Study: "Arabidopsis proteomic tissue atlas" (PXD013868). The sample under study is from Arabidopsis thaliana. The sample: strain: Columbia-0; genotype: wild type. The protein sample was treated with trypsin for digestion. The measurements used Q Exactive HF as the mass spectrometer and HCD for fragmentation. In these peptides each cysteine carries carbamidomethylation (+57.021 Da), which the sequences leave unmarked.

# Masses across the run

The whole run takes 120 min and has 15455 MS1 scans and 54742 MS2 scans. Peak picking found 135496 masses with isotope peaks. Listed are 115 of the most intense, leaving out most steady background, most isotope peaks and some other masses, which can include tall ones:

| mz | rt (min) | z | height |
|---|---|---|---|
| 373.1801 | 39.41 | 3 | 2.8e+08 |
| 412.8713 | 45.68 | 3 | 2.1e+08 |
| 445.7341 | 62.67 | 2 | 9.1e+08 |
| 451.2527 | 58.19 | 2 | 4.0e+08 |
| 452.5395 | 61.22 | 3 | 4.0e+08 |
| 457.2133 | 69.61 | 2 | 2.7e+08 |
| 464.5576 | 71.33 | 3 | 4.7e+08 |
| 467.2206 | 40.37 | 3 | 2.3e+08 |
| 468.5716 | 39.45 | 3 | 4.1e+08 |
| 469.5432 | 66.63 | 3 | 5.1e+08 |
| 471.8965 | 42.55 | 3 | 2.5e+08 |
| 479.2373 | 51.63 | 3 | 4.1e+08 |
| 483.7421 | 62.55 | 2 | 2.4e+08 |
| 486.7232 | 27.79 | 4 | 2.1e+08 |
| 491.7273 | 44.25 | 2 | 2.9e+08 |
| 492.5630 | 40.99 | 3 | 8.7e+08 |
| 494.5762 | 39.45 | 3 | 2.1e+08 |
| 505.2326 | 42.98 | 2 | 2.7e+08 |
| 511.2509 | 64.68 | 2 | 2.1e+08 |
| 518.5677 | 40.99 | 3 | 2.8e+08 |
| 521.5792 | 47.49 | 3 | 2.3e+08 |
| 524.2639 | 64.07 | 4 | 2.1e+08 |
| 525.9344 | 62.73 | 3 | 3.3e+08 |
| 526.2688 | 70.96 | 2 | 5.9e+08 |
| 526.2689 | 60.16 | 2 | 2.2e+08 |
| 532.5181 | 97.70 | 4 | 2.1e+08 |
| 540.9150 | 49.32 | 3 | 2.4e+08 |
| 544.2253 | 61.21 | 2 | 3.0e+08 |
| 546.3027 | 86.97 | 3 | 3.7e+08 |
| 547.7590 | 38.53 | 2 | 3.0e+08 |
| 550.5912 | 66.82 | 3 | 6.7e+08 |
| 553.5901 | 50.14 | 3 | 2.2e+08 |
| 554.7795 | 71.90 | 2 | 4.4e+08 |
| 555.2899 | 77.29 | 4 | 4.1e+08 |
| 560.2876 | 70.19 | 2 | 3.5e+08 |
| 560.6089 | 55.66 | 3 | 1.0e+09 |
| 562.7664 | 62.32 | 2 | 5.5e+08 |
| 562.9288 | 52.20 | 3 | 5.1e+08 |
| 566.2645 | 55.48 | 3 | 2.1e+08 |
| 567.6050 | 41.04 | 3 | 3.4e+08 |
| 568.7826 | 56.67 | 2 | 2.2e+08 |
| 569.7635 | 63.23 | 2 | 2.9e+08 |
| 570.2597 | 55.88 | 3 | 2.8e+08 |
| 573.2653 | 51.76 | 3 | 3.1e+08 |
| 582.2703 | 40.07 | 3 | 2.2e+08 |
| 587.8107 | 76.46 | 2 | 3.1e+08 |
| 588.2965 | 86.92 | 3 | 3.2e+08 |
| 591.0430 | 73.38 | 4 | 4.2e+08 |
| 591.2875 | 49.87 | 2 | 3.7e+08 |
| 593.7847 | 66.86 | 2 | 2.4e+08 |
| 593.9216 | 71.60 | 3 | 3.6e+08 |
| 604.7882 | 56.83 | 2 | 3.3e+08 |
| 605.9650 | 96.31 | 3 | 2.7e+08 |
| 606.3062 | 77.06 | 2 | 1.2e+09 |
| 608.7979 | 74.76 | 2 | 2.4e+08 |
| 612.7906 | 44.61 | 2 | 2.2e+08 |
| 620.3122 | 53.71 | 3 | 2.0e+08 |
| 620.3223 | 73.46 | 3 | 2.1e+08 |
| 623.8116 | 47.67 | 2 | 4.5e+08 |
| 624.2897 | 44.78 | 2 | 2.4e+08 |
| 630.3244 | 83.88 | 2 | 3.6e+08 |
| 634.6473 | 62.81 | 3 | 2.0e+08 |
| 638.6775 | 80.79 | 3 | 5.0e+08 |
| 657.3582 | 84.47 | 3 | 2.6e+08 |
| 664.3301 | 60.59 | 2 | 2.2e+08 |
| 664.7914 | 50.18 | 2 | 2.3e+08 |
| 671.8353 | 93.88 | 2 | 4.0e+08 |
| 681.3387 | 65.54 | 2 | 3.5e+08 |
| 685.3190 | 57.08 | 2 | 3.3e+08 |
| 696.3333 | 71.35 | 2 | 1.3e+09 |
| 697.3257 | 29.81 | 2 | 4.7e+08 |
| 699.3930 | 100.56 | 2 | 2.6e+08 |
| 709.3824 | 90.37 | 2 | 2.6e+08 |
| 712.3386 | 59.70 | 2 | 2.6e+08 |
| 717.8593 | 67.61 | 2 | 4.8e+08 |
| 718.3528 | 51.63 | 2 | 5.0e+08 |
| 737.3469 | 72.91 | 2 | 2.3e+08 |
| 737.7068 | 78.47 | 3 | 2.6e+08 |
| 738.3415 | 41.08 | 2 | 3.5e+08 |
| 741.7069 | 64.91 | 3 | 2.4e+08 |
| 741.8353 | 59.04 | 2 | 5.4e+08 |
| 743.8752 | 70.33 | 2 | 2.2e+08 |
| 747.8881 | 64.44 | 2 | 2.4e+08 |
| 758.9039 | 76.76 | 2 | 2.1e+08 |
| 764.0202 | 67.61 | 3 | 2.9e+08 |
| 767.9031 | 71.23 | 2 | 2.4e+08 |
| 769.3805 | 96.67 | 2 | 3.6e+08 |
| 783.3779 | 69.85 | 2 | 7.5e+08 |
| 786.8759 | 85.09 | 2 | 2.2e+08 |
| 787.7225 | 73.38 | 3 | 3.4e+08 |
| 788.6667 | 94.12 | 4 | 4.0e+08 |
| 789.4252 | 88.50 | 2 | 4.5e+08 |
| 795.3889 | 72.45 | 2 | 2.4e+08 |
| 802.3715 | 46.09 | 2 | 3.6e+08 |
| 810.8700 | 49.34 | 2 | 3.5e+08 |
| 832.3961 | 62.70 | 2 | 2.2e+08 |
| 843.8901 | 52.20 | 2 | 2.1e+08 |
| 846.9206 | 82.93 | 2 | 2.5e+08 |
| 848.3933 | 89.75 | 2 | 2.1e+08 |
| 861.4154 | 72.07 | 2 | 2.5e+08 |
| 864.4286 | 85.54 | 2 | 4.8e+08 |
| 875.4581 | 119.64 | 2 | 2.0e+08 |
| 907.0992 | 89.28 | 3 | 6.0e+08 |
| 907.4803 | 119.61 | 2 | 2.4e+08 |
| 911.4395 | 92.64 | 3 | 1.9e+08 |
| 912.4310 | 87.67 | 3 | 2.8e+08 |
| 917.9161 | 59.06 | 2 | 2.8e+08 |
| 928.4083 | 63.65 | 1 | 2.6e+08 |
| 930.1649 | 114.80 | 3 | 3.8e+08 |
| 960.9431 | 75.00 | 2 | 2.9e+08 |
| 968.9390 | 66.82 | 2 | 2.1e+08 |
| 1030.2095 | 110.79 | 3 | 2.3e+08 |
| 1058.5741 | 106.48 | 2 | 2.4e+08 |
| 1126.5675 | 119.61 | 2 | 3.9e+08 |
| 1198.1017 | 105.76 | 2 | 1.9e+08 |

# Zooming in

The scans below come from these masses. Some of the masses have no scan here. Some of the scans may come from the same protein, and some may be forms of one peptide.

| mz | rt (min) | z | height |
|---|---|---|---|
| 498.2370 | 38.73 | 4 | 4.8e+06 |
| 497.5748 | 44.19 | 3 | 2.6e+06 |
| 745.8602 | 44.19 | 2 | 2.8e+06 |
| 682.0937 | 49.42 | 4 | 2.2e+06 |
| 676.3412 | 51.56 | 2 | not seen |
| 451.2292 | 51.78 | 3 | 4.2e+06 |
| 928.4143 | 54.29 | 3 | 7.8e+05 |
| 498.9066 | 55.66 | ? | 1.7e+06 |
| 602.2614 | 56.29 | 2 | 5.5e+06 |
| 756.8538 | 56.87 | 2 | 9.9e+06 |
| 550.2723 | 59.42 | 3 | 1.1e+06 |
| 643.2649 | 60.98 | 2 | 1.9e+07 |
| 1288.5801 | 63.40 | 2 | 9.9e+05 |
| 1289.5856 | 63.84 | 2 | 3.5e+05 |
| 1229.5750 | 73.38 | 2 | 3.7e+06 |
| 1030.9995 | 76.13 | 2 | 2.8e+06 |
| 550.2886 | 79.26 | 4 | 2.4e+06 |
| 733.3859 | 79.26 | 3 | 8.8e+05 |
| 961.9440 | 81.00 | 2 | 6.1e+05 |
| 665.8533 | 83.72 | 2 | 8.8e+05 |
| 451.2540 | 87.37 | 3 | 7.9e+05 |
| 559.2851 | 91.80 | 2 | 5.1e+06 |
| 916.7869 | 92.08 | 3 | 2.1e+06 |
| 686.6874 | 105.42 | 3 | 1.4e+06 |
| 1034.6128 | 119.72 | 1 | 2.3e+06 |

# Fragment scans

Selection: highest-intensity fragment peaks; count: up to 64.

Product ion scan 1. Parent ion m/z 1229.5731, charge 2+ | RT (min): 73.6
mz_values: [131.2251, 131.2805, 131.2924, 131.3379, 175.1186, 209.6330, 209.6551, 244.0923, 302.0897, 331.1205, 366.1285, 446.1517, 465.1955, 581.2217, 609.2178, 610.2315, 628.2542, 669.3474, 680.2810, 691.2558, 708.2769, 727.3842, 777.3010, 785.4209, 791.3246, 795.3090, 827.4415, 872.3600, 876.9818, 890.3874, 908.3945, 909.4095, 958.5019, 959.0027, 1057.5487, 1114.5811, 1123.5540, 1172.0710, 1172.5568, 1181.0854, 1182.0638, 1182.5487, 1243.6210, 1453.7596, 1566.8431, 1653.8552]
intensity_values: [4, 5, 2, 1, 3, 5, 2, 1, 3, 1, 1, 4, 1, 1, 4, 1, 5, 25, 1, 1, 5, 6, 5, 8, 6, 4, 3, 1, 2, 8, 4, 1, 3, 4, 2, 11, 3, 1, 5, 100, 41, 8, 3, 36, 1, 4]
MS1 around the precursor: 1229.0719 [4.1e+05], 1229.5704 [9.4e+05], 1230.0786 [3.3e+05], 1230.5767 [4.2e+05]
Assigned peaks: nothing assigned
Best hit: no peptide assigned

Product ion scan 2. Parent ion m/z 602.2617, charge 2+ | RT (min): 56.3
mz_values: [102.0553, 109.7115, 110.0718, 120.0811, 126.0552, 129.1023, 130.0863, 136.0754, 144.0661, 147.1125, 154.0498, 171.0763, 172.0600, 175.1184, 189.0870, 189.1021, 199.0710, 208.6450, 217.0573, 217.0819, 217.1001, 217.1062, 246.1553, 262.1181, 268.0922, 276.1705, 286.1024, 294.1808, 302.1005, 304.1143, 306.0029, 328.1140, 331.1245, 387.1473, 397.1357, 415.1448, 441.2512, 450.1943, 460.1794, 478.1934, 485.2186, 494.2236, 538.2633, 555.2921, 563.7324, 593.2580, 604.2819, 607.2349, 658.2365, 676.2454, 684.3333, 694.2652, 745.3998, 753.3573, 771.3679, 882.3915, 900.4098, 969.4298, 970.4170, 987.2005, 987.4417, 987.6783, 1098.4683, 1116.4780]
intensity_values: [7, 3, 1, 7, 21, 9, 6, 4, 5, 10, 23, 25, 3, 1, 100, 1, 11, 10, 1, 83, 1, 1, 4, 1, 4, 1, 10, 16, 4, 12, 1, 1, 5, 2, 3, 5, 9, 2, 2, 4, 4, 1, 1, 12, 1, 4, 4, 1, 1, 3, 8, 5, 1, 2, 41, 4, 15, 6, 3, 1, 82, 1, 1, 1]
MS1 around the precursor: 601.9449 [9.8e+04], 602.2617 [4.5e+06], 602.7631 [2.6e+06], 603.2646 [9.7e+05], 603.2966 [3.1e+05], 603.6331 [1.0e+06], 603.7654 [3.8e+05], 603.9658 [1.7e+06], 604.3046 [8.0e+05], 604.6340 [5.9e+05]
Assigned peaks: y1 +K (147.1125) | y2 +F (294.1808) | y3 +F (441.2512) | y4 +N (555.2921) | y5 +E (684.3333) | y6 +S (771.3679) | y7 +E (900.4098) | y8 +S (987.4417) | y8^2 (494.2236) | y9 +E (1116.4780) | b2 +SE (217.0819) | b3 +S (304.1143) | y1-H2O (129.1023) | y1-NH3 (130.0863) | y2-H2O (276.1705) | y4-NH3 (538.2633) | y6-H2O (753.3573) | y7-H2O (882.3915) | y8-H2O (969.4298) | y8-NH3 (970.4170) | y8-H2O^2 (485.2186) | y9-H2O (1098.4683) | b2-H2O (199.0710) | b3-H2O (286.1024) | b4-H2O (415.1448) | a2 (189.0870) | precursor-H2O^2 (593.2580) | internal NF (262.1181) | internal SEN (331.1245) | internal SENF (478.1934) | immonium E (102.0553) | immonium F (120.0811)
Best hit: SESESENFFK, probability 99%
Protein: L-tryptophan--pyruvate aminotransferase 1 (TAA1, Q9S7N2)

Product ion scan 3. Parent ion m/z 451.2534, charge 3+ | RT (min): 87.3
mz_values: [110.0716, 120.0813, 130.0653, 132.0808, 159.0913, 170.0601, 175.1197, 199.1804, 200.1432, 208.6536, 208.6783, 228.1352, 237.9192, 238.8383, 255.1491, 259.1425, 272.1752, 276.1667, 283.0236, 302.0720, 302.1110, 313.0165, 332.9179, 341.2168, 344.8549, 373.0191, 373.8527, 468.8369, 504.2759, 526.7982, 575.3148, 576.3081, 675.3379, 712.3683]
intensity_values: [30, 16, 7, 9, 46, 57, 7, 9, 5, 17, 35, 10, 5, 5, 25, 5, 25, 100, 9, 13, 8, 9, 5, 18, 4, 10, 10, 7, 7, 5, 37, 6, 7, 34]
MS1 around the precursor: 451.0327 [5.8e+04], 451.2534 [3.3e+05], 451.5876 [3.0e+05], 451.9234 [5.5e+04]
Assigned peaks: y1 +R (175.1197) | y2 +T (276.1667) | y4 +ID (504.2759) | y5 +A (575.3148) | y6 +H (712.3683) | y9^2 +LNI (526.7982) | y2-NH3 (259.1425) | a2 (272.1752) | internal LN (228.1352) | internal LLN (341.2168) | immonium H (110.0716) | immonium W (159.0913)
Best hit: WLLNIHAIDTR, probability 99%
Protein: MtN19-like protein (Q9FLS7)

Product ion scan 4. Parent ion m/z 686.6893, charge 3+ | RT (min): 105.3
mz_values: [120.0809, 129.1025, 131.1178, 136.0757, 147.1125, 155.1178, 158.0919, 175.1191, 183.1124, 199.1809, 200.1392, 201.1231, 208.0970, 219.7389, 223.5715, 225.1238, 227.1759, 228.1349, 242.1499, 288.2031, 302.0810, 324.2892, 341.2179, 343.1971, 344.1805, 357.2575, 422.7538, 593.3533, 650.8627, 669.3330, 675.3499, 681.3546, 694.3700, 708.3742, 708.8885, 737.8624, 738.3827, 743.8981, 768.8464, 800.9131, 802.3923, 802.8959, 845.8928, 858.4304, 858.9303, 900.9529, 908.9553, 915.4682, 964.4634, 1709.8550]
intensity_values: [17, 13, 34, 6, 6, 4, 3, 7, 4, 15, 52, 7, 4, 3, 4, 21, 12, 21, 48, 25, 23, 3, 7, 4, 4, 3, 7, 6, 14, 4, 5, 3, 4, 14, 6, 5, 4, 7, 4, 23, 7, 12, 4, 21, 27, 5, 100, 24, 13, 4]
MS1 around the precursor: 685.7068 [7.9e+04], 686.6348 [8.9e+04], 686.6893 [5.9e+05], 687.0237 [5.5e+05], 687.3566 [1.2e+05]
Assigned peaks: y1 +R (175.1191) | y2 +L (288.2031) | y7^2 (422.7538) | y10^2 +LLD (593.3533) | y11^2 +D (650.8627) | y12^2 +D (708.3742) | y13^2 +A (743.8981) | y14^2 +N (800.9131) | y15^2 +D (858.4304) | y16^2 +T (908.9553) | b2 +LQ (242.1499) | b3 +T (343.1971) | y1-NH3 (158.0919) | y17-NH3^2 (964.4634) | b2-NH3 (225.1238) | internal SL-H2O (183.1124) | internal LL-CO (199.1809) | internal SL (201.1231) | internal LL (227.1759) | y15^2 iso1 (858.9303)
Best hit: LQTDNADDLLDSLRAELR, probability 99%
Protein: Uncharacterized protein (At3g10880, A0A384L851)

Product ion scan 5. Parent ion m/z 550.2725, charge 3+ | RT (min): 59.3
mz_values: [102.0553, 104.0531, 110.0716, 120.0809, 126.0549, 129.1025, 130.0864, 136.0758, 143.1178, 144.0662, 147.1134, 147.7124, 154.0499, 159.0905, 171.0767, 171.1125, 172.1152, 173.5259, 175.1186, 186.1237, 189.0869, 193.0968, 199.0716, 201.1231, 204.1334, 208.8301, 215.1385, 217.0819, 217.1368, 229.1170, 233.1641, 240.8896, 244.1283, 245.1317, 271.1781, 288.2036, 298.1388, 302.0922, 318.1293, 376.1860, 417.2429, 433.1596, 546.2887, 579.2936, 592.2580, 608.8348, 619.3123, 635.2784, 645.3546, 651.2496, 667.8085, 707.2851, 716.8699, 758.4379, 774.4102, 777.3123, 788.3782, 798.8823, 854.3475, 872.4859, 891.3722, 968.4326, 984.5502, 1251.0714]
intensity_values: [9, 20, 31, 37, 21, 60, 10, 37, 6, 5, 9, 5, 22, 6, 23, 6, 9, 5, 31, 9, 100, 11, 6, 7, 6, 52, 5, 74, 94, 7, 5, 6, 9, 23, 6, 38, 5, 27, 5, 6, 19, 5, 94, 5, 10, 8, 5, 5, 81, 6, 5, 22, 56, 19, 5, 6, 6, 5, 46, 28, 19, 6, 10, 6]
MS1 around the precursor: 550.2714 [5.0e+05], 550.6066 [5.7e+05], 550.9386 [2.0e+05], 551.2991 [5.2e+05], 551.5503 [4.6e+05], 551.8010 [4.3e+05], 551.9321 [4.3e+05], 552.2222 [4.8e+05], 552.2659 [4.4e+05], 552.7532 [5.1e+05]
Assigned peaks: y1 +R (175.1186) | y2 +L (288.2036) | y3 +E (417.2429) | y4 +E (546.2887) | y5 +V (645.3546) | y6 +I (758.4379) | y7 +N (872.4859) | y10^2 +TDK (608.8348) | y12^2 +SE (716.8699) | b2 +SE (217.0819) | b4 +SE (433.1596) | b8 (891.3722) | y2-NH3 (271.1781) | b2-H2O (199.0716) | a2 (189.0869) | internal VE-CO (201.1231) | internal VE (229.1170) | internal DK (244.1283) | internal SET (318.1293) | immonium E (102.0553)
Best hit: SESETDKNIVEELR, probability 99%
Protein: Uncharacterized protein (At3g10880, A0A384L851)

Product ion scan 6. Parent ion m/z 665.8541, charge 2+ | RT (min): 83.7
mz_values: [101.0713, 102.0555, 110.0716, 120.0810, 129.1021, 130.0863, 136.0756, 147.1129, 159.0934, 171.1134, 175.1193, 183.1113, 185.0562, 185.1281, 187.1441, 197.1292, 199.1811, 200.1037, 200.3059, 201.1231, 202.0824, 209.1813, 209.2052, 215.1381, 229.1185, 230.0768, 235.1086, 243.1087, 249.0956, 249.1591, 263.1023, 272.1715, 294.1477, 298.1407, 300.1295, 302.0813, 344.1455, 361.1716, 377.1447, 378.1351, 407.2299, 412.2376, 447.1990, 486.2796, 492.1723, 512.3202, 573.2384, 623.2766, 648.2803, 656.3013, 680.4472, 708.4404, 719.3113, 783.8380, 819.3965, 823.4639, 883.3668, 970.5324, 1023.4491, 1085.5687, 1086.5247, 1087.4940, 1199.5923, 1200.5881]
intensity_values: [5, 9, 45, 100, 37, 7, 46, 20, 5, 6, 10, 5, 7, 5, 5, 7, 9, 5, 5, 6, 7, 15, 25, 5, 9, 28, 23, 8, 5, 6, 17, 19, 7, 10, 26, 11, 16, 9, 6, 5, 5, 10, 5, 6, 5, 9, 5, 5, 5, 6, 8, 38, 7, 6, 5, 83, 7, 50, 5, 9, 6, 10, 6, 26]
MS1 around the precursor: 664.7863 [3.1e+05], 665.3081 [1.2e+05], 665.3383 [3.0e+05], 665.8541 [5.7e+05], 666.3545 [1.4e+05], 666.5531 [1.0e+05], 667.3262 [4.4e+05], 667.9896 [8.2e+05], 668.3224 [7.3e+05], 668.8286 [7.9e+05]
Assigned peaks: y3 +N(deam)NL (361.1716) | y5 +DF (623.2766) | y7 +PV (819.3965) | b4 (512.3202) | b6 +PV (708.4404) | b7 +D (823.4639) | b7^2 (412.2376) | b8 +F (970.5324) | b9 +N(deam) (1085.5687) | b10 +N (1199.5923) | y2-NH3 (229.1185) | y3-NH3 (344.1455) | y9-H2O (1086.5247) | y9-NH3 (1087.4940) | y10-NH3 (1200.5881) | a2 (199.1811) | a6 (680.4472) | internal PV (197.1292) | internal N(deam)N-CO (202.0824) | internal N(deam)N (230.0768) | internal DF-CO (235.1086) | internal DF (263.1023) | internal FN(deam)N (377.1447) | internal DFN(deam)N (492.1723) | immonium E (102.0555) | immonium F (120.0810)
Best hit: LLREPVDFN(deam)NL, probability 70%; else LLREPVDFNN(deam)L, probability 30%
Same sequence; the site is what is uncertain.
Protein: ATP synthase subunit O, mitochondrial (At5g13450, Q96251)

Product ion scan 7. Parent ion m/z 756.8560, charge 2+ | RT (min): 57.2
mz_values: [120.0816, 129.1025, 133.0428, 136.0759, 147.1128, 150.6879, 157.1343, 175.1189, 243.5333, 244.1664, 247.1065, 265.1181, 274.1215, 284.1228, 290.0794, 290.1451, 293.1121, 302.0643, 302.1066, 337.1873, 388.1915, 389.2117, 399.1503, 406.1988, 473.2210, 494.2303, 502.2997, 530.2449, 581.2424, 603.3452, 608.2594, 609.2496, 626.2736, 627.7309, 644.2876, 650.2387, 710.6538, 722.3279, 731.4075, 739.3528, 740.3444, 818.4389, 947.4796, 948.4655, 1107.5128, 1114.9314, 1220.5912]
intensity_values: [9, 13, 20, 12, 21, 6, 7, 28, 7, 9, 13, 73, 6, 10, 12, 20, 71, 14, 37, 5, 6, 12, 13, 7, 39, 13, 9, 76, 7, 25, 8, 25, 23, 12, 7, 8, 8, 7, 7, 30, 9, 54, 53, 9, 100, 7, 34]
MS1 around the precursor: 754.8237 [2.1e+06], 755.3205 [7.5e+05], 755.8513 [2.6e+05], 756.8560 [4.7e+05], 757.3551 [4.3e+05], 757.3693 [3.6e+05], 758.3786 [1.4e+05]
Assigned peaks: y1 +R (175.1189) | y2 +D (290.1451) | y3 +V (389.2117) | y4 +L (502.2997) | y5 +T (603.3452) | y6 +Q (731.4075) | y7 +S (818.4389) | y8 +E (947.4796) | y9 +C (1107.5128) | y10 +I (1220.5912) | b2 +EY (293.1121) | b3 +I (406.1988) | b3-H2O (388.1915) | a2 (265.1181) | internal IC (274.1215) | internal CE (290.0794) | immonium C(cam) (133.0428) | immonium Y (136.0759)
Best hit: EYICESQTLVDR, probability 99%
Protein: Probable WRKY transcription factor 32 (WRKY32, P59583)

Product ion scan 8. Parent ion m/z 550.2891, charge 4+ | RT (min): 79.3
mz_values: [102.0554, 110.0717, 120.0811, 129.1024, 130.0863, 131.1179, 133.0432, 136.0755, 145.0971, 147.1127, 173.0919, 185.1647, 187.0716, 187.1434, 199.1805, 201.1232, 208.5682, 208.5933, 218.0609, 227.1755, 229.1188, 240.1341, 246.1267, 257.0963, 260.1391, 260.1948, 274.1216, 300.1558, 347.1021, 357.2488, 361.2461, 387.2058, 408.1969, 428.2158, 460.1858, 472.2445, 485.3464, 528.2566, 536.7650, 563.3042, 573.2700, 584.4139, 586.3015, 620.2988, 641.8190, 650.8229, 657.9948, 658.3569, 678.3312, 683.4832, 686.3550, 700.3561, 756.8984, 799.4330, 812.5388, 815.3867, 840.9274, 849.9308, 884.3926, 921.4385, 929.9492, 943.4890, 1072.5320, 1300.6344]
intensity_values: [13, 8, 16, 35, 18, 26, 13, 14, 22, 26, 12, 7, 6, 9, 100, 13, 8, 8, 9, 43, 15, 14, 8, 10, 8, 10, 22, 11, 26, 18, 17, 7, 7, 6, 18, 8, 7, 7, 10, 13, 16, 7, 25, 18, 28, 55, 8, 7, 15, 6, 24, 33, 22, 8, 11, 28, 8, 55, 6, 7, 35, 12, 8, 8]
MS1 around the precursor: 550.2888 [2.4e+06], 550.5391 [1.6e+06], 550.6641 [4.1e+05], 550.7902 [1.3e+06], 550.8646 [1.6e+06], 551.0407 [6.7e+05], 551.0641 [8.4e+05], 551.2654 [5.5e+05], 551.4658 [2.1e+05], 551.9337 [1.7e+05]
Assigned peaks: y1 +K (147.1127) | y2 +L (260.1948) | y3 +T (361.2461) | y5 +SD (563.3042) | y6 +D (678.3312) | y7 +H (815.3867) | y7^2 (408.1969) | y8 +K (943.4890) | y8^2 (472.2445) | y9 +E (1072.5320) | y9^2 (536.7650) | y10^2 +V (586.3015) | y11 +E (1300.6344) | y11^2 (650.8229) | y12^2 +V (700.3561) | y13^2 +L (756.8984) | y15^2 +GE (849.9308) | y16^2 +C (929.9492) | y16^3 (620.2988) | y17^3 +L (657.9948) | b2 +IL (227.1755) | b6 (686.3550) | b7 +L (799.4330) | y1-H2O (129.1024) | y1-NH3 (130.0863) | y9-NH3^2 (528.2566) | y11-H2O^2 (641.8190) | y15-H2O^2 (840.9274) | y16-NH3^2 (921.4385) | a2 (199.1805) | a6 (658.3569) | internal GE (187.0716) | internal VE-CO (201.1232) | internal CG (218.0609) | internal VE (229.1188) | internal LC-CO (246.1267) | internal LC (274.1216) | internal GEL (300.1558) | internal CGE (347.1021) | internal LLC (387.2058) | internal LCGE (460.1858) | immonium E (102.0554) | immonium H (110.0717) | immonium C(cam) (133.0432)
Best hit: ILLCGELVEVEKHDSDTLK, probability 99%
Protein: F21J9.27 (At1g24610, Q9FYK3)

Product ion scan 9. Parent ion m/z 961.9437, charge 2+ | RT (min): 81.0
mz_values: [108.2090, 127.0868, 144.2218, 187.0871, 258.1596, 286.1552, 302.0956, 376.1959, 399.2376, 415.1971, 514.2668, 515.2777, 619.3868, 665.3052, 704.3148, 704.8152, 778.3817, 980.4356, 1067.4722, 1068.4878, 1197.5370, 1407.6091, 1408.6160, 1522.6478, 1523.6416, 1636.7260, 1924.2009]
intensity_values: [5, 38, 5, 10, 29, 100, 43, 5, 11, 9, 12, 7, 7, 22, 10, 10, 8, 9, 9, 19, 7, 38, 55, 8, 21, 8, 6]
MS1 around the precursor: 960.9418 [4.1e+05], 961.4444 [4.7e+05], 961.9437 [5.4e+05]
Assigned peaks: y12 (1067.4722) | b2 +RE (286.1552) | b3 +I (399.2376) | b10-NH3 (1068.4878) | a2 (258.1596)
Best hit: REIGDPTSQTGSGSGSGSSR, probability 60%; else none of these, probability 40%
Protein: hypothetical protein (AT9943_LOCUS21919, A0A7G2FJE6), if the peptide is right
Another precursor seems to contribute: VWLDPNESSDISMANSR (2+, m/z 960.94): y3 (376.1959) | b4 (514.2668) | y6 (665.3052) | y13 (1407.6091) | y14 (1522.6478)

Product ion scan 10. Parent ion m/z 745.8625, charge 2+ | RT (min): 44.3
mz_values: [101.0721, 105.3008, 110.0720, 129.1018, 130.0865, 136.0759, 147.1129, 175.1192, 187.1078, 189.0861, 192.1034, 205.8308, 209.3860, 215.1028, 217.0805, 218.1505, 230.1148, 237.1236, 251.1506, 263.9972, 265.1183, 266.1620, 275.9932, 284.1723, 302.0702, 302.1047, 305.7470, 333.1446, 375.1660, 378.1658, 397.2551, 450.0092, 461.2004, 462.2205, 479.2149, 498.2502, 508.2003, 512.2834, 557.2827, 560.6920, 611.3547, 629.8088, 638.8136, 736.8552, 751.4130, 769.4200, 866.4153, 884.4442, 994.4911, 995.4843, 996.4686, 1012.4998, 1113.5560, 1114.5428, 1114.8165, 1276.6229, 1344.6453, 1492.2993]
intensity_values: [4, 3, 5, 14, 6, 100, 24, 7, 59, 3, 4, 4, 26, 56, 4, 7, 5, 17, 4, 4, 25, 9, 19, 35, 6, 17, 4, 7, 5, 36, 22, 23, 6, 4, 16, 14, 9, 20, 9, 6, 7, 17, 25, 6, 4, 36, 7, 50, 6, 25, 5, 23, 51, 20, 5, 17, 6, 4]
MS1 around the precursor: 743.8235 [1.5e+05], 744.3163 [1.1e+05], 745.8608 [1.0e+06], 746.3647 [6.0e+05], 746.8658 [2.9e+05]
Assigned peaks: y1 +K (147.1129) | y2 +H (284.1723) | y3 +I (397.2551) | y4 +D (512.2834) | y5 +V (611.3547) | y7 +GT (769.4200) | y8 +D (884.4442) | y9 +Q (1012.4998) | y10 +T (1113.5560) | y10^2 (557.2827) | y11 +Y (1276.6229) | y11^2 (638.8136) | b2 +DV (215.1028) | b3 +Y (378.1658) | b4 +T (479.2149) | y1-H2O (129.1018) | y1-NH3 (130.0865) | y2-H2O (266.1620) | y7-H2O (751.4130) | y9-H2O (994.4911) | y9-NH3 (995.4843) | y9-NH3^2 (498.2502) | y11-H2O^2 (629.8088) | b4-H2O (461.2004) | a2 (187.1078) | precursor-H2O^2 (736.8552) | internal TQ (230.1148) | internal YT-CO (237.1236) | internal IH (251.1506) | internal YT (265.1183) | immonium Q (101.0721) | immonium H (110.0720) | immonium Y (136.0759)
Best hit: DVYTQDGTVDIHK, probability 99%
Protein: Protein NRT1/ PTR FAMILY 8.1 (NPF8.1, Q9M390)

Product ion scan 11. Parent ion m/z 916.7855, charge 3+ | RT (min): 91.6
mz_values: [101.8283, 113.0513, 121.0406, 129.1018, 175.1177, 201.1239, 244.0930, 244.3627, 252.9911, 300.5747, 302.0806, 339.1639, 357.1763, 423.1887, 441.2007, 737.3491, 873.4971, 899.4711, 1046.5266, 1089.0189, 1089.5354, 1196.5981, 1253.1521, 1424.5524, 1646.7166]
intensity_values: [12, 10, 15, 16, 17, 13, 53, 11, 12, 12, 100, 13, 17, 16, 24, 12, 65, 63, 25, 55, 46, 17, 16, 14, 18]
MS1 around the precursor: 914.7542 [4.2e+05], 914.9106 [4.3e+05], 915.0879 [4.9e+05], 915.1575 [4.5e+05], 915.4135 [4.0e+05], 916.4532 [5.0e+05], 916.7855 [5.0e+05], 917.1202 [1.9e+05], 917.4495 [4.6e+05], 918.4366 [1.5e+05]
Assigned peaks: nothing assigned
Best hit: not identified

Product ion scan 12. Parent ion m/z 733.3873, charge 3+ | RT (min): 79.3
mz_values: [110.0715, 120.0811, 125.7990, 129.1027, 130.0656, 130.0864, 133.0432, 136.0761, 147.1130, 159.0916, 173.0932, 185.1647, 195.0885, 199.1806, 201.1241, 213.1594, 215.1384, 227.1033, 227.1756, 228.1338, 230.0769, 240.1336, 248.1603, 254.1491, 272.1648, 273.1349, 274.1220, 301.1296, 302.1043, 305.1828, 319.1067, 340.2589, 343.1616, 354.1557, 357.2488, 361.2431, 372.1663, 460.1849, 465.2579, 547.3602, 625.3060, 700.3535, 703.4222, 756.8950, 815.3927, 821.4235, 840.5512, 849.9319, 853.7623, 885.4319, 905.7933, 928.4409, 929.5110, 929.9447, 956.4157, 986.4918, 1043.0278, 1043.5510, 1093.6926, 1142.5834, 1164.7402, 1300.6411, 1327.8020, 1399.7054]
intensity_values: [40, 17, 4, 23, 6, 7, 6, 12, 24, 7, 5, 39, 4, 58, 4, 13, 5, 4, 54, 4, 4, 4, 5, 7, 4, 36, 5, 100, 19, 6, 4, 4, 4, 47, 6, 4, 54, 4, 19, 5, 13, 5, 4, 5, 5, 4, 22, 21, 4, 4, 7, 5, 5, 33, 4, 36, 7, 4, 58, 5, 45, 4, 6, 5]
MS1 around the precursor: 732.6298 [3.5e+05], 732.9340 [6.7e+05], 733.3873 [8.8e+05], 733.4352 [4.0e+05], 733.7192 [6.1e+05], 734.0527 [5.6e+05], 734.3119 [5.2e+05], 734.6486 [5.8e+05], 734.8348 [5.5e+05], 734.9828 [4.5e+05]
The same neutral mass as scan 8, at another charge and at about the same time. Shared peaks include scan 8's y1, y3, y7, y11, y12^2, y13^2, y15^2 and y16^2.
Assigned peaks: y1 +K (147.1130) | y3 +TL (361.2431) | y7 (815.3927) | y11 (1300.6411) | y12 +V (1399.7054) | y12^2 (700.3535) | y13^2 +L (756.8950) | y14^2 +E (821.4235) | y15^2 +G (849.9319) | y16^2 +C (929.9447) | y17^2 +L (986.4918) | y18^2 +L (1043.0278) | b2 +IL (227.1756) | b3 +L (340.2589) | y1-H2O (129.1027) | y1-NH3 (130.0864) | a2 (199.1806) | internal LCGE (460.1849) | immonium H (110.0715) | immonium C(cam) (133.0432)
Best hit: ILLCGELVEVEKHDSDTLK, probability 99%
Protein: F21J9.27 (At1g24610, Q9FYK3)

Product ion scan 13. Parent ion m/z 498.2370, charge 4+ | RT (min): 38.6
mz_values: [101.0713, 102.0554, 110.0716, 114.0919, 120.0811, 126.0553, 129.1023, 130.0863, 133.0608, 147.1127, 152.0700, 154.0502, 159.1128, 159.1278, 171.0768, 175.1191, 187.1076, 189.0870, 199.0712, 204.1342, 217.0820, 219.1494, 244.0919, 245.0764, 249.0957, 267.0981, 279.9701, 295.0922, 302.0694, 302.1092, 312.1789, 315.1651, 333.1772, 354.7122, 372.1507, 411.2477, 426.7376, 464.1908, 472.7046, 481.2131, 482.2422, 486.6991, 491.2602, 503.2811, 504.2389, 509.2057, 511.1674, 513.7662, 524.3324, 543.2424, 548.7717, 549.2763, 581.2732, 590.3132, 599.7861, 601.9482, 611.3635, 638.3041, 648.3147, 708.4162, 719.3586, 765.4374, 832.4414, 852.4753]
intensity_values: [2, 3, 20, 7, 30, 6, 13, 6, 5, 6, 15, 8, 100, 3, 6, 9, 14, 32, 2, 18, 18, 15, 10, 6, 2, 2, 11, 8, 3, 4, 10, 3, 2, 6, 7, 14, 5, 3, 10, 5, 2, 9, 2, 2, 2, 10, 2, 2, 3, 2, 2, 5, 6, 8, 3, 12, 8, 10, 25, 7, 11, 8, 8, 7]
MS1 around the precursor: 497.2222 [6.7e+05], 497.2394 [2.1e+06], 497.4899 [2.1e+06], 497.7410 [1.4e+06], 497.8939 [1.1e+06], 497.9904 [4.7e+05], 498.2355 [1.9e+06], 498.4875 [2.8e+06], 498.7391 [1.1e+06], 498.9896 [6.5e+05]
Assigned peaks: y1 +K (147.1127) | y2 +G (204.1342) | y3 +E (333.1772) | y5 +GL (503.2811) | y6 +S (590.3132) | y7 +E (719.3586) | y8 +L (832.4414) | y10^2 +GH (513.7662) | y12^2 +GN(deam) (599.7861) | y13^2 +P (648.3147) | y17^3 (601.9482) | b2 +SV (187.1076) | y1-H2O (129.1023) | y1-NH3 (130.0863) | y3-H2O (315.1651) | a2 (159.1128) | internal DQQ (372.1507) | internal PGN(deam)GH (464.1908) | immonium Q (101.0713) | immonium E (102.0554) | immonium H (110.0716)
Best hit: SVDQQHPGN(deam)GHLESGLEGK, probability 95%
Protein: F9H16.4 protein (F9H16.4, Q9SYP0)

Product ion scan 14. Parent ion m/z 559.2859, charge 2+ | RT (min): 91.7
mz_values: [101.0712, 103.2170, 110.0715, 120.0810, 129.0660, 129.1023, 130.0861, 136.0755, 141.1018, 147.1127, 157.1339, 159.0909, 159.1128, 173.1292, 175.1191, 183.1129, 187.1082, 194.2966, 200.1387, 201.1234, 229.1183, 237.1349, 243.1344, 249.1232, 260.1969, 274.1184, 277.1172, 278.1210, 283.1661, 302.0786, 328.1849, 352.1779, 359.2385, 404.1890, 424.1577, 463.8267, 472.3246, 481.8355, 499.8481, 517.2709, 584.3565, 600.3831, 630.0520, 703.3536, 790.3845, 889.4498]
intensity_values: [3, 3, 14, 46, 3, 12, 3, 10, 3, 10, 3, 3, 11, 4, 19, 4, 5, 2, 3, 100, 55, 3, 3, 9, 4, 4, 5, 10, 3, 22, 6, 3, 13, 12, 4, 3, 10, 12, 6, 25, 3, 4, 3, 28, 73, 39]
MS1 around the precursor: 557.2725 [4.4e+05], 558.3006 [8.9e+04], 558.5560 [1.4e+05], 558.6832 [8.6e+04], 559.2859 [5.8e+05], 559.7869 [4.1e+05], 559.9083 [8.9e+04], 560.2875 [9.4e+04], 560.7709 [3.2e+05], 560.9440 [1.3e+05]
Assigned peaks: y1 +R (175.1191) | y3 +ND (404.1890) | y4 +L (517.2709) | y5 +W (703.3536) | y5^2 (352.1779) | y6 +S (790.3845) | y7 +V (889.4498) | b2 +DI (229.1183) | b3 +V (328.1849) | a2 (201.1234) | internal VS-CO (159.1128) | internal VS (187.1082) | internal SW (274.1184) | immonium W (159.0909)
Best hit: DIVSWLNDR, probability 99%
Protein: Alpha/beta-Hydrolases superfamily protein (MAGL1, O04083)

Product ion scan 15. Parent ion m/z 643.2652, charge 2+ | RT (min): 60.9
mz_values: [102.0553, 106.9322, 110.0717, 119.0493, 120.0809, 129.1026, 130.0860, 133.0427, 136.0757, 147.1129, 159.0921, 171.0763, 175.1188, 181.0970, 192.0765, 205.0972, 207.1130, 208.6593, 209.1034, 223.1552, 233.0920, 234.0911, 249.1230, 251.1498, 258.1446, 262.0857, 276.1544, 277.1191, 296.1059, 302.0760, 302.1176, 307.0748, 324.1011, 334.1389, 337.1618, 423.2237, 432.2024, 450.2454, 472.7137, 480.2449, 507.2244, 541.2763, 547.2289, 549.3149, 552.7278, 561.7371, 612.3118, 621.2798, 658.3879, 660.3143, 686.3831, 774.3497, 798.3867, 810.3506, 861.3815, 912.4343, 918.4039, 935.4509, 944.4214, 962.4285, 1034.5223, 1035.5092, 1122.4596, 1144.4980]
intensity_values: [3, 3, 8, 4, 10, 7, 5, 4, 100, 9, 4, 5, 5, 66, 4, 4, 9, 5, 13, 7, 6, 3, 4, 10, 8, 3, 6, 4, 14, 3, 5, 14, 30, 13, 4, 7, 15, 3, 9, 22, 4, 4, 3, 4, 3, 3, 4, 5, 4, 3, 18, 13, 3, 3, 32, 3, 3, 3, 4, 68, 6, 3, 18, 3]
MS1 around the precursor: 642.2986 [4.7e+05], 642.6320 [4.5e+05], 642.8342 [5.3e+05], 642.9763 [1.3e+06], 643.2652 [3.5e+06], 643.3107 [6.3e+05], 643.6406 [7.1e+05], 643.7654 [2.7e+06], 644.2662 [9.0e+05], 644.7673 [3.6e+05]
Assigned peaks: y1 +K (147.1129) | y2 +E (276.1544) | y3 +F (423.2237) | y4 +G (480.2449) | y6 +MY (774.3497) | y7 +S (861.3815) | y8 +T (962.4285) | y9 +C (1122.4596) | y9^2 (561.7371) | b2 +YC (324.1011) | y1-H2O (129.1026) | y1-NH3 (130.0860) | y2-H2O (258.1446) | y8-H2O (944.4214) | y8-H2O^2 (472.7137) | y9-H2O^2 (552.7278) | a2 (296.1059) | internal GF (205.0972) | internal CT-CO (234.0911) | internal FE-CO (249.1230) | internal CT (262.0857) | internal FE (277.1191) | internal GFE (334.1389) | immonium E (102.0553) | immonium F (120.0809) | immonium C(cam) (133.0427) | immonium Y (136.0757)
Best hit: YCTSMYGFEK, probability 99%
Protein: Serine/threonine-protein phosphatase 7 (PP7, Q9FN02)
Another precursor seems to contribute: AHQLVMDGYNWAHEQK (3+, m/z 642.97): b2 (209.1034) | b3 (337.1618) | b4 (450.2454) | y4 (541.2763) | b5 (549.3149) | y5 (612.3118) | y6 (798.3867) | y7 (912.4343)

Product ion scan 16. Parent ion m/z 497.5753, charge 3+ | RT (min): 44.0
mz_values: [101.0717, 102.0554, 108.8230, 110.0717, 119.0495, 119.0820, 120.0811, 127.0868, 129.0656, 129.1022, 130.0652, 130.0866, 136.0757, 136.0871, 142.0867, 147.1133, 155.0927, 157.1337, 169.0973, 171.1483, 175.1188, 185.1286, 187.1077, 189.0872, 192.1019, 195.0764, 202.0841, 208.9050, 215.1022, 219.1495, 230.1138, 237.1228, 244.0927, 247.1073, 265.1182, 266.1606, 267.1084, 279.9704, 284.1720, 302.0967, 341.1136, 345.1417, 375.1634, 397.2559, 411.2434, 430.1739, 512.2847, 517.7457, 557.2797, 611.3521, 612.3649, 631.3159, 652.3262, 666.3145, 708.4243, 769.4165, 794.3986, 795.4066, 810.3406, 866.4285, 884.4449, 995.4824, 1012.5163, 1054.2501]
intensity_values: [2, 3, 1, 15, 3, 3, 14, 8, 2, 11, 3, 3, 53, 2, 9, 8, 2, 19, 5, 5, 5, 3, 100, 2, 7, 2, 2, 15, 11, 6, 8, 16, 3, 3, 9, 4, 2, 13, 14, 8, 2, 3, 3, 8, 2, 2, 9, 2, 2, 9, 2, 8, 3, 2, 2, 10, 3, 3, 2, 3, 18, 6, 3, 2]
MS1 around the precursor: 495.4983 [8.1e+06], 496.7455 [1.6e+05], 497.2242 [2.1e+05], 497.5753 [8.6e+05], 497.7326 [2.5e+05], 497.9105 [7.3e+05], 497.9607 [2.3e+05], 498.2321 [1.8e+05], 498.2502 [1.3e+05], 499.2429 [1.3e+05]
Same neutral mass as scan 10, in a different charge state and at about the same time. Recurring here: scan 10's y2, y3, y4, y5, y7, y8, y9 and y10^2.
Assigned peaks: y1 +K (147.1133) | y2 +H (284.1720) | y3 +I (397.2559) | y4 +D (512.2847) | y5 +V (611.3521) | y7 +GT (769.4165) | y8 +D (884.4449) | y9 +Q (1012.5163) | y10^2 +T (557.2797) | b2 +DV (215.1022) | y1-H2O (129.1022) | y1-NH3 (130.0866) | y2-H2O (266.1606) | y8-H2O (866.4285) | y9-NH3 (995.4824) | a2 (187.1077) | internal TQ (230.1138) | internal YT-CO (237.1228) | internal QD (244.0927) | internal YT-H2O (247.1073) | internal YT (265.1182) | internal TQD (345.1417) | immonium Q (101.0717) | immonium H (110.0717) | immonium Y (136.0757)
Best hit: DVYTQDGTVDIHK, probability 99%
Protein: Protein NRT1/ PTR FAMILY 8.1 (NPF8.1, Q9M390)

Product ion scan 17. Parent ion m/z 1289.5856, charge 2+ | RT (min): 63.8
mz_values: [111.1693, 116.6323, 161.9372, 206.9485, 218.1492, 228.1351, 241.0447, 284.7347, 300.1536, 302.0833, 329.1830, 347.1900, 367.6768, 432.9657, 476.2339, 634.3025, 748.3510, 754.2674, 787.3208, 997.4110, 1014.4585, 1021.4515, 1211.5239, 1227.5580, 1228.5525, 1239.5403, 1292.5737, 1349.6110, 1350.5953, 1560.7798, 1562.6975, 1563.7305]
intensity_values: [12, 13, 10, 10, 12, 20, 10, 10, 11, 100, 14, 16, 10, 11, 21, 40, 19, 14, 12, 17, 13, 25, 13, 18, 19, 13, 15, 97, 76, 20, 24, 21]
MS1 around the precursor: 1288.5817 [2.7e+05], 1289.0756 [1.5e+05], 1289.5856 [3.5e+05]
Assigned peaks: y2 +AK (218.1492) | y3 +E (347.1900) | y4 +E (476.2339) | y6 +SA (634.3025) | y7 +N (748.3510) | y9 +CL (1021.4515) | y12 +GDV (1292.5737) | y13 +G (1349.6110) | y15 +NV (1562.6975) | b2 +VQ (228.1351) | b8 (787.3208) | b10 +NL (1014.4585) | b12 +NV (1227.5580) | y3-H2O (329.1830) | b10-NH3 (997.4110) | b12 iso1 (1228.5525)
Best hit: VQGDNSEGNLNVGGDVCLNSAEEAK picked at isotope +2, probability 90%
Protein: F9H16.4 protein (F9H16.4, Q9SYP0)

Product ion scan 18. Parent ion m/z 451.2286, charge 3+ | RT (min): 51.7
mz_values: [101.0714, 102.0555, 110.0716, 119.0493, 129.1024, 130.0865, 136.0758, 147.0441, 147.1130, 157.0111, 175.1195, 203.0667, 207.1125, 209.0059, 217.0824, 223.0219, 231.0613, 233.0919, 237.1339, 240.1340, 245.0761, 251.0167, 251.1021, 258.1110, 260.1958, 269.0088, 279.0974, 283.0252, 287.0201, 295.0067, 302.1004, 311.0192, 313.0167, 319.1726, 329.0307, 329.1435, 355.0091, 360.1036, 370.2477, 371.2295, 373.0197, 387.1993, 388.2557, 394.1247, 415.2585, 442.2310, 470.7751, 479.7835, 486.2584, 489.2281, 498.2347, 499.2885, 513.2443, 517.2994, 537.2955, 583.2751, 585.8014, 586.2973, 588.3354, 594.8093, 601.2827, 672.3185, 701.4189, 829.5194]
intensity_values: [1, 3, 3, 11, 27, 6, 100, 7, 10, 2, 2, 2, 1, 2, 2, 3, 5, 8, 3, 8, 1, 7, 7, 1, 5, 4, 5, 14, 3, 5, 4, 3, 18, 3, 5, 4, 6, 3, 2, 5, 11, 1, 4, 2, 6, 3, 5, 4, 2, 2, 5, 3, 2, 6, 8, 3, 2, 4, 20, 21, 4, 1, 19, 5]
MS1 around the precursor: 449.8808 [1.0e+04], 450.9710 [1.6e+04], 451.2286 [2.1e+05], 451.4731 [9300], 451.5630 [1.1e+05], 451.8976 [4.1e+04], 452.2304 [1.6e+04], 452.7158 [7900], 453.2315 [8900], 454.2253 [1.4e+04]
Assigned peaks: y1 +K (147.1130) | y2 +L (260.1958) | y3 +Q (388.2557) | y4 +E (517.2994) | y5 +A (588.3354) | y6 +L (701.4189) | y7 +K (829.5194) | y7^2 (415.2585) | y8^2 +E (479.7835) | y9^2 +D (537.2955) | y10^2 +D (594.8093) | b2 +YD (279.0974) | b3 +D (394.1247) | y1-H2O (129.1024) | y1-NH3 (130.0865) | y3-H2O (370.2477) | y3-NH3 (371.2295) | y4-H2O (499.2885) | y8-H2O^2 (470.7751) | y10-H2O^2 (585.8014) | y10-NH3^2 (586.2973) | a2 (251.1021) | internal DD-CO (203.0667) | internal DE-CO (217.0824) | internal DD (231.0613) | internal DE (245.0761) | internal EQ (258.1110) | internal AEQ (329.1435) | internal DDE (360.1036) | internal LAEQ (442.2310) | internal DEKL (486.2584) | immonium Q (101.0714) | immonium E (102.0555) | immonium Y (136.0758)
Best hit: YDDEKLAEQLK, probability 99%
Protein: F9H16.4 protein (F9H16.4, Q9SYP0)

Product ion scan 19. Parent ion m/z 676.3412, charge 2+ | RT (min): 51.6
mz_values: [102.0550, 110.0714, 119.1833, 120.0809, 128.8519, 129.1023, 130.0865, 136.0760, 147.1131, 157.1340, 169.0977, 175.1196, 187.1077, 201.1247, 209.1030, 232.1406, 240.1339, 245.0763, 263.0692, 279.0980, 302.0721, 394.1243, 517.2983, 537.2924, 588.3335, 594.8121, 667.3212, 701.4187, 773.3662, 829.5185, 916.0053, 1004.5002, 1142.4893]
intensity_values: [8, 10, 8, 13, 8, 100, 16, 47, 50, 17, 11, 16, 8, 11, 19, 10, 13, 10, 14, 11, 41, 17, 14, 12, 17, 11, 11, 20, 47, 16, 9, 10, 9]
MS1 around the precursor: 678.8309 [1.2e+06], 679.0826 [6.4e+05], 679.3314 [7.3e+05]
Same neutral mass as scan 18, in a different charge state and at about the same time. Shared peaks include that scan's b3, y1, y4, y5, y6, y7, y9^2 and y10^2.
Assigned peaks: y1 +K (147.1131) | y4 +EQL (517.2983) | y5 +A (588.3335) | y6 +L (701.4187) | y7 +K (829.5185) | y9^2 +DE (537.2924) | y10^2 +D (594.8121) | b2 +YD (279.0980) | b3 +D (394.1243) | y1-H2O (129.1023) | y1-NH3 (130.0865) | immonium E (102.0550) | immonium Y (136.0760)
Best hit: YDDEKLAEQLK, probability 99%
Protein: F9H16.4 protein (F9H16.4, Q9SYP0)

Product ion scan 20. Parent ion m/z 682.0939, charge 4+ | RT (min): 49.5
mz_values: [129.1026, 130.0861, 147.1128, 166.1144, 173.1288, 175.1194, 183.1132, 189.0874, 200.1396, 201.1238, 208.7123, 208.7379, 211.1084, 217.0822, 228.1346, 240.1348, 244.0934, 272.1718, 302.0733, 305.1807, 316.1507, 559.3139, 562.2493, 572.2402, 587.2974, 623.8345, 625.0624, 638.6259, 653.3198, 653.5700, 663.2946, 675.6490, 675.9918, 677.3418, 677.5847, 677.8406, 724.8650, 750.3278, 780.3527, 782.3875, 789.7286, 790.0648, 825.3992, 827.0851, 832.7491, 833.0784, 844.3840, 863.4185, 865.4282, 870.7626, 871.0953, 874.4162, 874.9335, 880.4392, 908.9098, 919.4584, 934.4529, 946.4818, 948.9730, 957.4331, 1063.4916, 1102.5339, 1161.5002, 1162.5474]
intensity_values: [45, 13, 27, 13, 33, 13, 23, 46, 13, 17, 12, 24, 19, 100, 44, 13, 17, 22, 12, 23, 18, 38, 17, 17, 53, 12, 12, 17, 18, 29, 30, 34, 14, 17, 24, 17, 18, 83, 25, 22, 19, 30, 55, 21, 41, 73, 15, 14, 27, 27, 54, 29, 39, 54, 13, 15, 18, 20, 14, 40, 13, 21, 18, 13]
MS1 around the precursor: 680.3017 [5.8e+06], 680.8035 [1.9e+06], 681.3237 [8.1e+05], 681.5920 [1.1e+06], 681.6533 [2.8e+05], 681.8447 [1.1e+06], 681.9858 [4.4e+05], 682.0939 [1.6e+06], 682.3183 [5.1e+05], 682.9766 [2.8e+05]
Assigned peaks: y1 +K (147.1128) | y3 +SA (305.1807) | y10^2 (559.3139) | y11^2 +E (623.8345) | y13^2 +SD (724.8650) | y14^2 +D (782.3875) | y16^2 +PV (880.4392) | y16^3 (587.2974) | y17^2 +H (948.9730) | y21^3 (789.7286) | y22^3 +E (832.7491) | y23^3 +N (870.7626) | y23^4 (653.3198) | b2 +LN (228.1346) | y1-H2O (129.1026) | y1-NH3 (130.0861) | y2-NH3 (201.1238) | b2-NH3 (211.1084) | b8-H2O (946.4818) | b15-H2O^2 (844.3840) | a2 (200.1396) | precursor-NH3^4 (677.3418) | y23^4 iso1 (653.5700) | y21^3 iso1 (790.0648) | y22^3 iso1 (833.0784) | y23^3 iso1 (871.0953)
Best hit: LNENVEKHPVDSDEVRESELVSAK picked at isotope +2, probability 90%
Protein: F9H16.4 protein (F9H16.4, Q9SYP0)

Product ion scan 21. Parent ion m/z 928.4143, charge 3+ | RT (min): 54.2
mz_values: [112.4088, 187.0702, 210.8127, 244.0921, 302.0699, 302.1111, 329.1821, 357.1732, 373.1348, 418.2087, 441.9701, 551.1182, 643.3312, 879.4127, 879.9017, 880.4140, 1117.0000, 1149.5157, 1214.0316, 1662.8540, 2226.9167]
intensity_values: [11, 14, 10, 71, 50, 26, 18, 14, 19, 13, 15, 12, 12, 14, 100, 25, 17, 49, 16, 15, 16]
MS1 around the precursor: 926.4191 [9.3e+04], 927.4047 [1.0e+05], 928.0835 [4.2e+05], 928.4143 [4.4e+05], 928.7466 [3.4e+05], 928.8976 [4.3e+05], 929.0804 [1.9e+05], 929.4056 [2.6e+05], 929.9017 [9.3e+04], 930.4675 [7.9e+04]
Assigned peaks: nothing assigned
Best hit: none found

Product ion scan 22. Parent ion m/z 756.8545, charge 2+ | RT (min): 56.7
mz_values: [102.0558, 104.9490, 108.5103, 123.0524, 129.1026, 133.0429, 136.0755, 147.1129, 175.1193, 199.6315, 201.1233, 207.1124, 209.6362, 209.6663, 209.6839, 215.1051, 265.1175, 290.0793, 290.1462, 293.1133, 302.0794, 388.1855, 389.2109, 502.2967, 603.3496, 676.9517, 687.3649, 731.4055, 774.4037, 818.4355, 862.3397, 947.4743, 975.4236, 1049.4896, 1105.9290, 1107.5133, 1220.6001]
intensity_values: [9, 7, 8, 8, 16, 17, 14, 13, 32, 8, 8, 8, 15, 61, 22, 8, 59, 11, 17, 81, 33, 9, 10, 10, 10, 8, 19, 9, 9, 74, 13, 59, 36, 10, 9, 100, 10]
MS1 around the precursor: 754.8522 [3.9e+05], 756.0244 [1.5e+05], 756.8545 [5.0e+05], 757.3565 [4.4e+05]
The same precursor as scan 7. The peaks in common include scan 7's y3, y4, y5, y6, y7, y8, y9 and y10.
Assigned peaks: y1 +R (175.1193) | y2 +D (290.1462) | y3 +V (389.2109) | y4 +L (502.2967) | y5 +T (603.3496) | y6 +Q (731.4055) | y7 +S (818.4355) | y8 +E (947.4743) | y9 +C (1107.5133) | y10 +I (1220.6001) | b2 +EY (293.1133) | b3-H2O (388.1855) | a1 (102.0558) | a2 (265.1175) | internal VD (215.1051) | internal CE (290.0793) | immonium C(cam) (133.0429) | immonium Y (136.0755)
Best hit: EYICESQTLVDR, probability 99%
Protein: Probable WRKY transcription factor 32 (WRKY32, P59583)

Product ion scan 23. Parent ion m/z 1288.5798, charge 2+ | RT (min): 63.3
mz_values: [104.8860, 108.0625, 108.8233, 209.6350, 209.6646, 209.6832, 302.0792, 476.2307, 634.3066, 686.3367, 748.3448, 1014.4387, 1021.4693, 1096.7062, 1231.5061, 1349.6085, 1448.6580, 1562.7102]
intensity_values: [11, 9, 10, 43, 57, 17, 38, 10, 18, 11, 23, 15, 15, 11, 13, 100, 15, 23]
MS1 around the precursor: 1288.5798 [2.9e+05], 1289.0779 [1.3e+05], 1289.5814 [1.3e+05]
Assigned peaks: y4 (476.2307) | y6 +SA (634.3066) | y7 +N (748.3448) | y9 +CL (1021.4693) | y13 (1349.6085) | y14 +V (1448.6580) | y15 +N (1562.7102) | b10 (1014.4387)
Best hit: VQGDNSEGNLNVGGDVCLNSAEEAK, probability 90%
Protein: F9H16.4 protein (F9H16.4, Q9SYP0)

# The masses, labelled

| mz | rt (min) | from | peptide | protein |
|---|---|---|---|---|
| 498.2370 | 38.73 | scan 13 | SVDQQHPGN(deam)GHLESGLEGK | F9H16.4 |
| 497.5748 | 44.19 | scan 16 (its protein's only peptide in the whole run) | DVYTQDGTVDIHK | NPF8.1 (rests on one peptide) |
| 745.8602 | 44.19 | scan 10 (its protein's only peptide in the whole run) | DVYTQDGTVDIHK | NPF8.1 (rests on one peptide) |
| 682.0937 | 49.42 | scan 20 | LNENVEKHPVDSDEVRESELVSAK picked at isotope +2 | F9H16.4 |
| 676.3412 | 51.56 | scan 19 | YDDEKLAEQLK | F9H16.4 |
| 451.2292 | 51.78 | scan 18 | YDDEKLAEQLK | F9H16.4 |
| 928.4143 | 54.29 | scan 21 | not assigned | - |
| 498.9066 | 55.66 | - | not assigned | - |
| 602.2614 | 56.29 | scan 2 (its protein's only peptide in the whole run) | SESESENFFK | TAA1 (rests on one peptide) |
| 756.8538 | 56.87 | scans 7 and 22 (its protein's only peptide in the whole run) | EYICESQTLVDR | WRKY32 (rests on one peptide) |
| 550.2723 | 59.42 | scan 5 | SESETDKNIVEELR | Uncharacterized protein (A0A384L851) |
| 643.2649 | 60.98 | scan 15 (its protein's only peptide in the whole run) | YCTSMYGFEK | PP7 (rests on one peptide) |
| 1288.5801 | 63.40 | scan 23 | VQGDNSEGNLNVGGDVCLNSAEEAK | F9H16.4 |
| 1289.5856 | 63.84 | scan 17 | VQGDNSEGNLNVGGDVCLNSAEEAK picked at isotope +2 | F9H16.4 |
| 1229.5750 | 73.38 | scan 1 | not assigned | - |
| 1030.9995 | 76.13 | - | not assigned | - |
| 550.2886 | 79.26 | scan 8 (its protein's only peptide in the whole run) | ILLCGELVEVEKHDSDTLK | F21J9.27 (Q9FYK3) (rests on one peptide) |
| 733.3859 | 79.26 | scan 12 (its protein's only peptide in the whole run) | ILLCGELVEVEKHDSDTLK | F21J9.27 (Q9FYK3) (rests on one peptide) |
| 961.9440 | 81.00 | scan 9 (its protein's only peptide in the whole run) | REIGDPTSQTGSGSGSGSSR (uncertain) | hypothetical protein (A0A7G2FJE6), if the peptide is right (rests on one peptide) |
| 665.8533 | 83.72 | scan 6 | LLREPVDFN(deam)NL (site uncertain) | At5g13450 |
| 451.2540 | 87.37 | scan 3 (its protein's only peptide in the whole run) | WLLNIHAIDTR | MtN19-like protein (Q9FLS7) (rests on one peptide) |
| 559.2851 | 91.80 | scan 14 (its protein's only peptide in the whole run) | DIVSWLNDR | MAGL1 (rests on one peptide) |
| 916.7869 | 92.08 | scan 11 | not assigned | - |
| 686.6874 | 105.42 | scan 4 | LQTDNADDLLDSLRAELR | Uncharacterized protein (A0A384L851) |
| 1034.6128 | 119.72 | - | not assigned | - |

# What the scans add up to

- Scans 4 and 5: 2 peptides of Uncharacterized protein (At3g10880, A0A384L851). These scans cover residues 223-240 and 266-279 of its 319 residues.
- Scans 13, 17, 18, 19, 20 and 23: 4 peptides of F9H16.4 protein (F9H16.4, Q9SYP0). These scans cover residues 147-165, 231-254, 549-573 and 825-835 of its 1498 residues.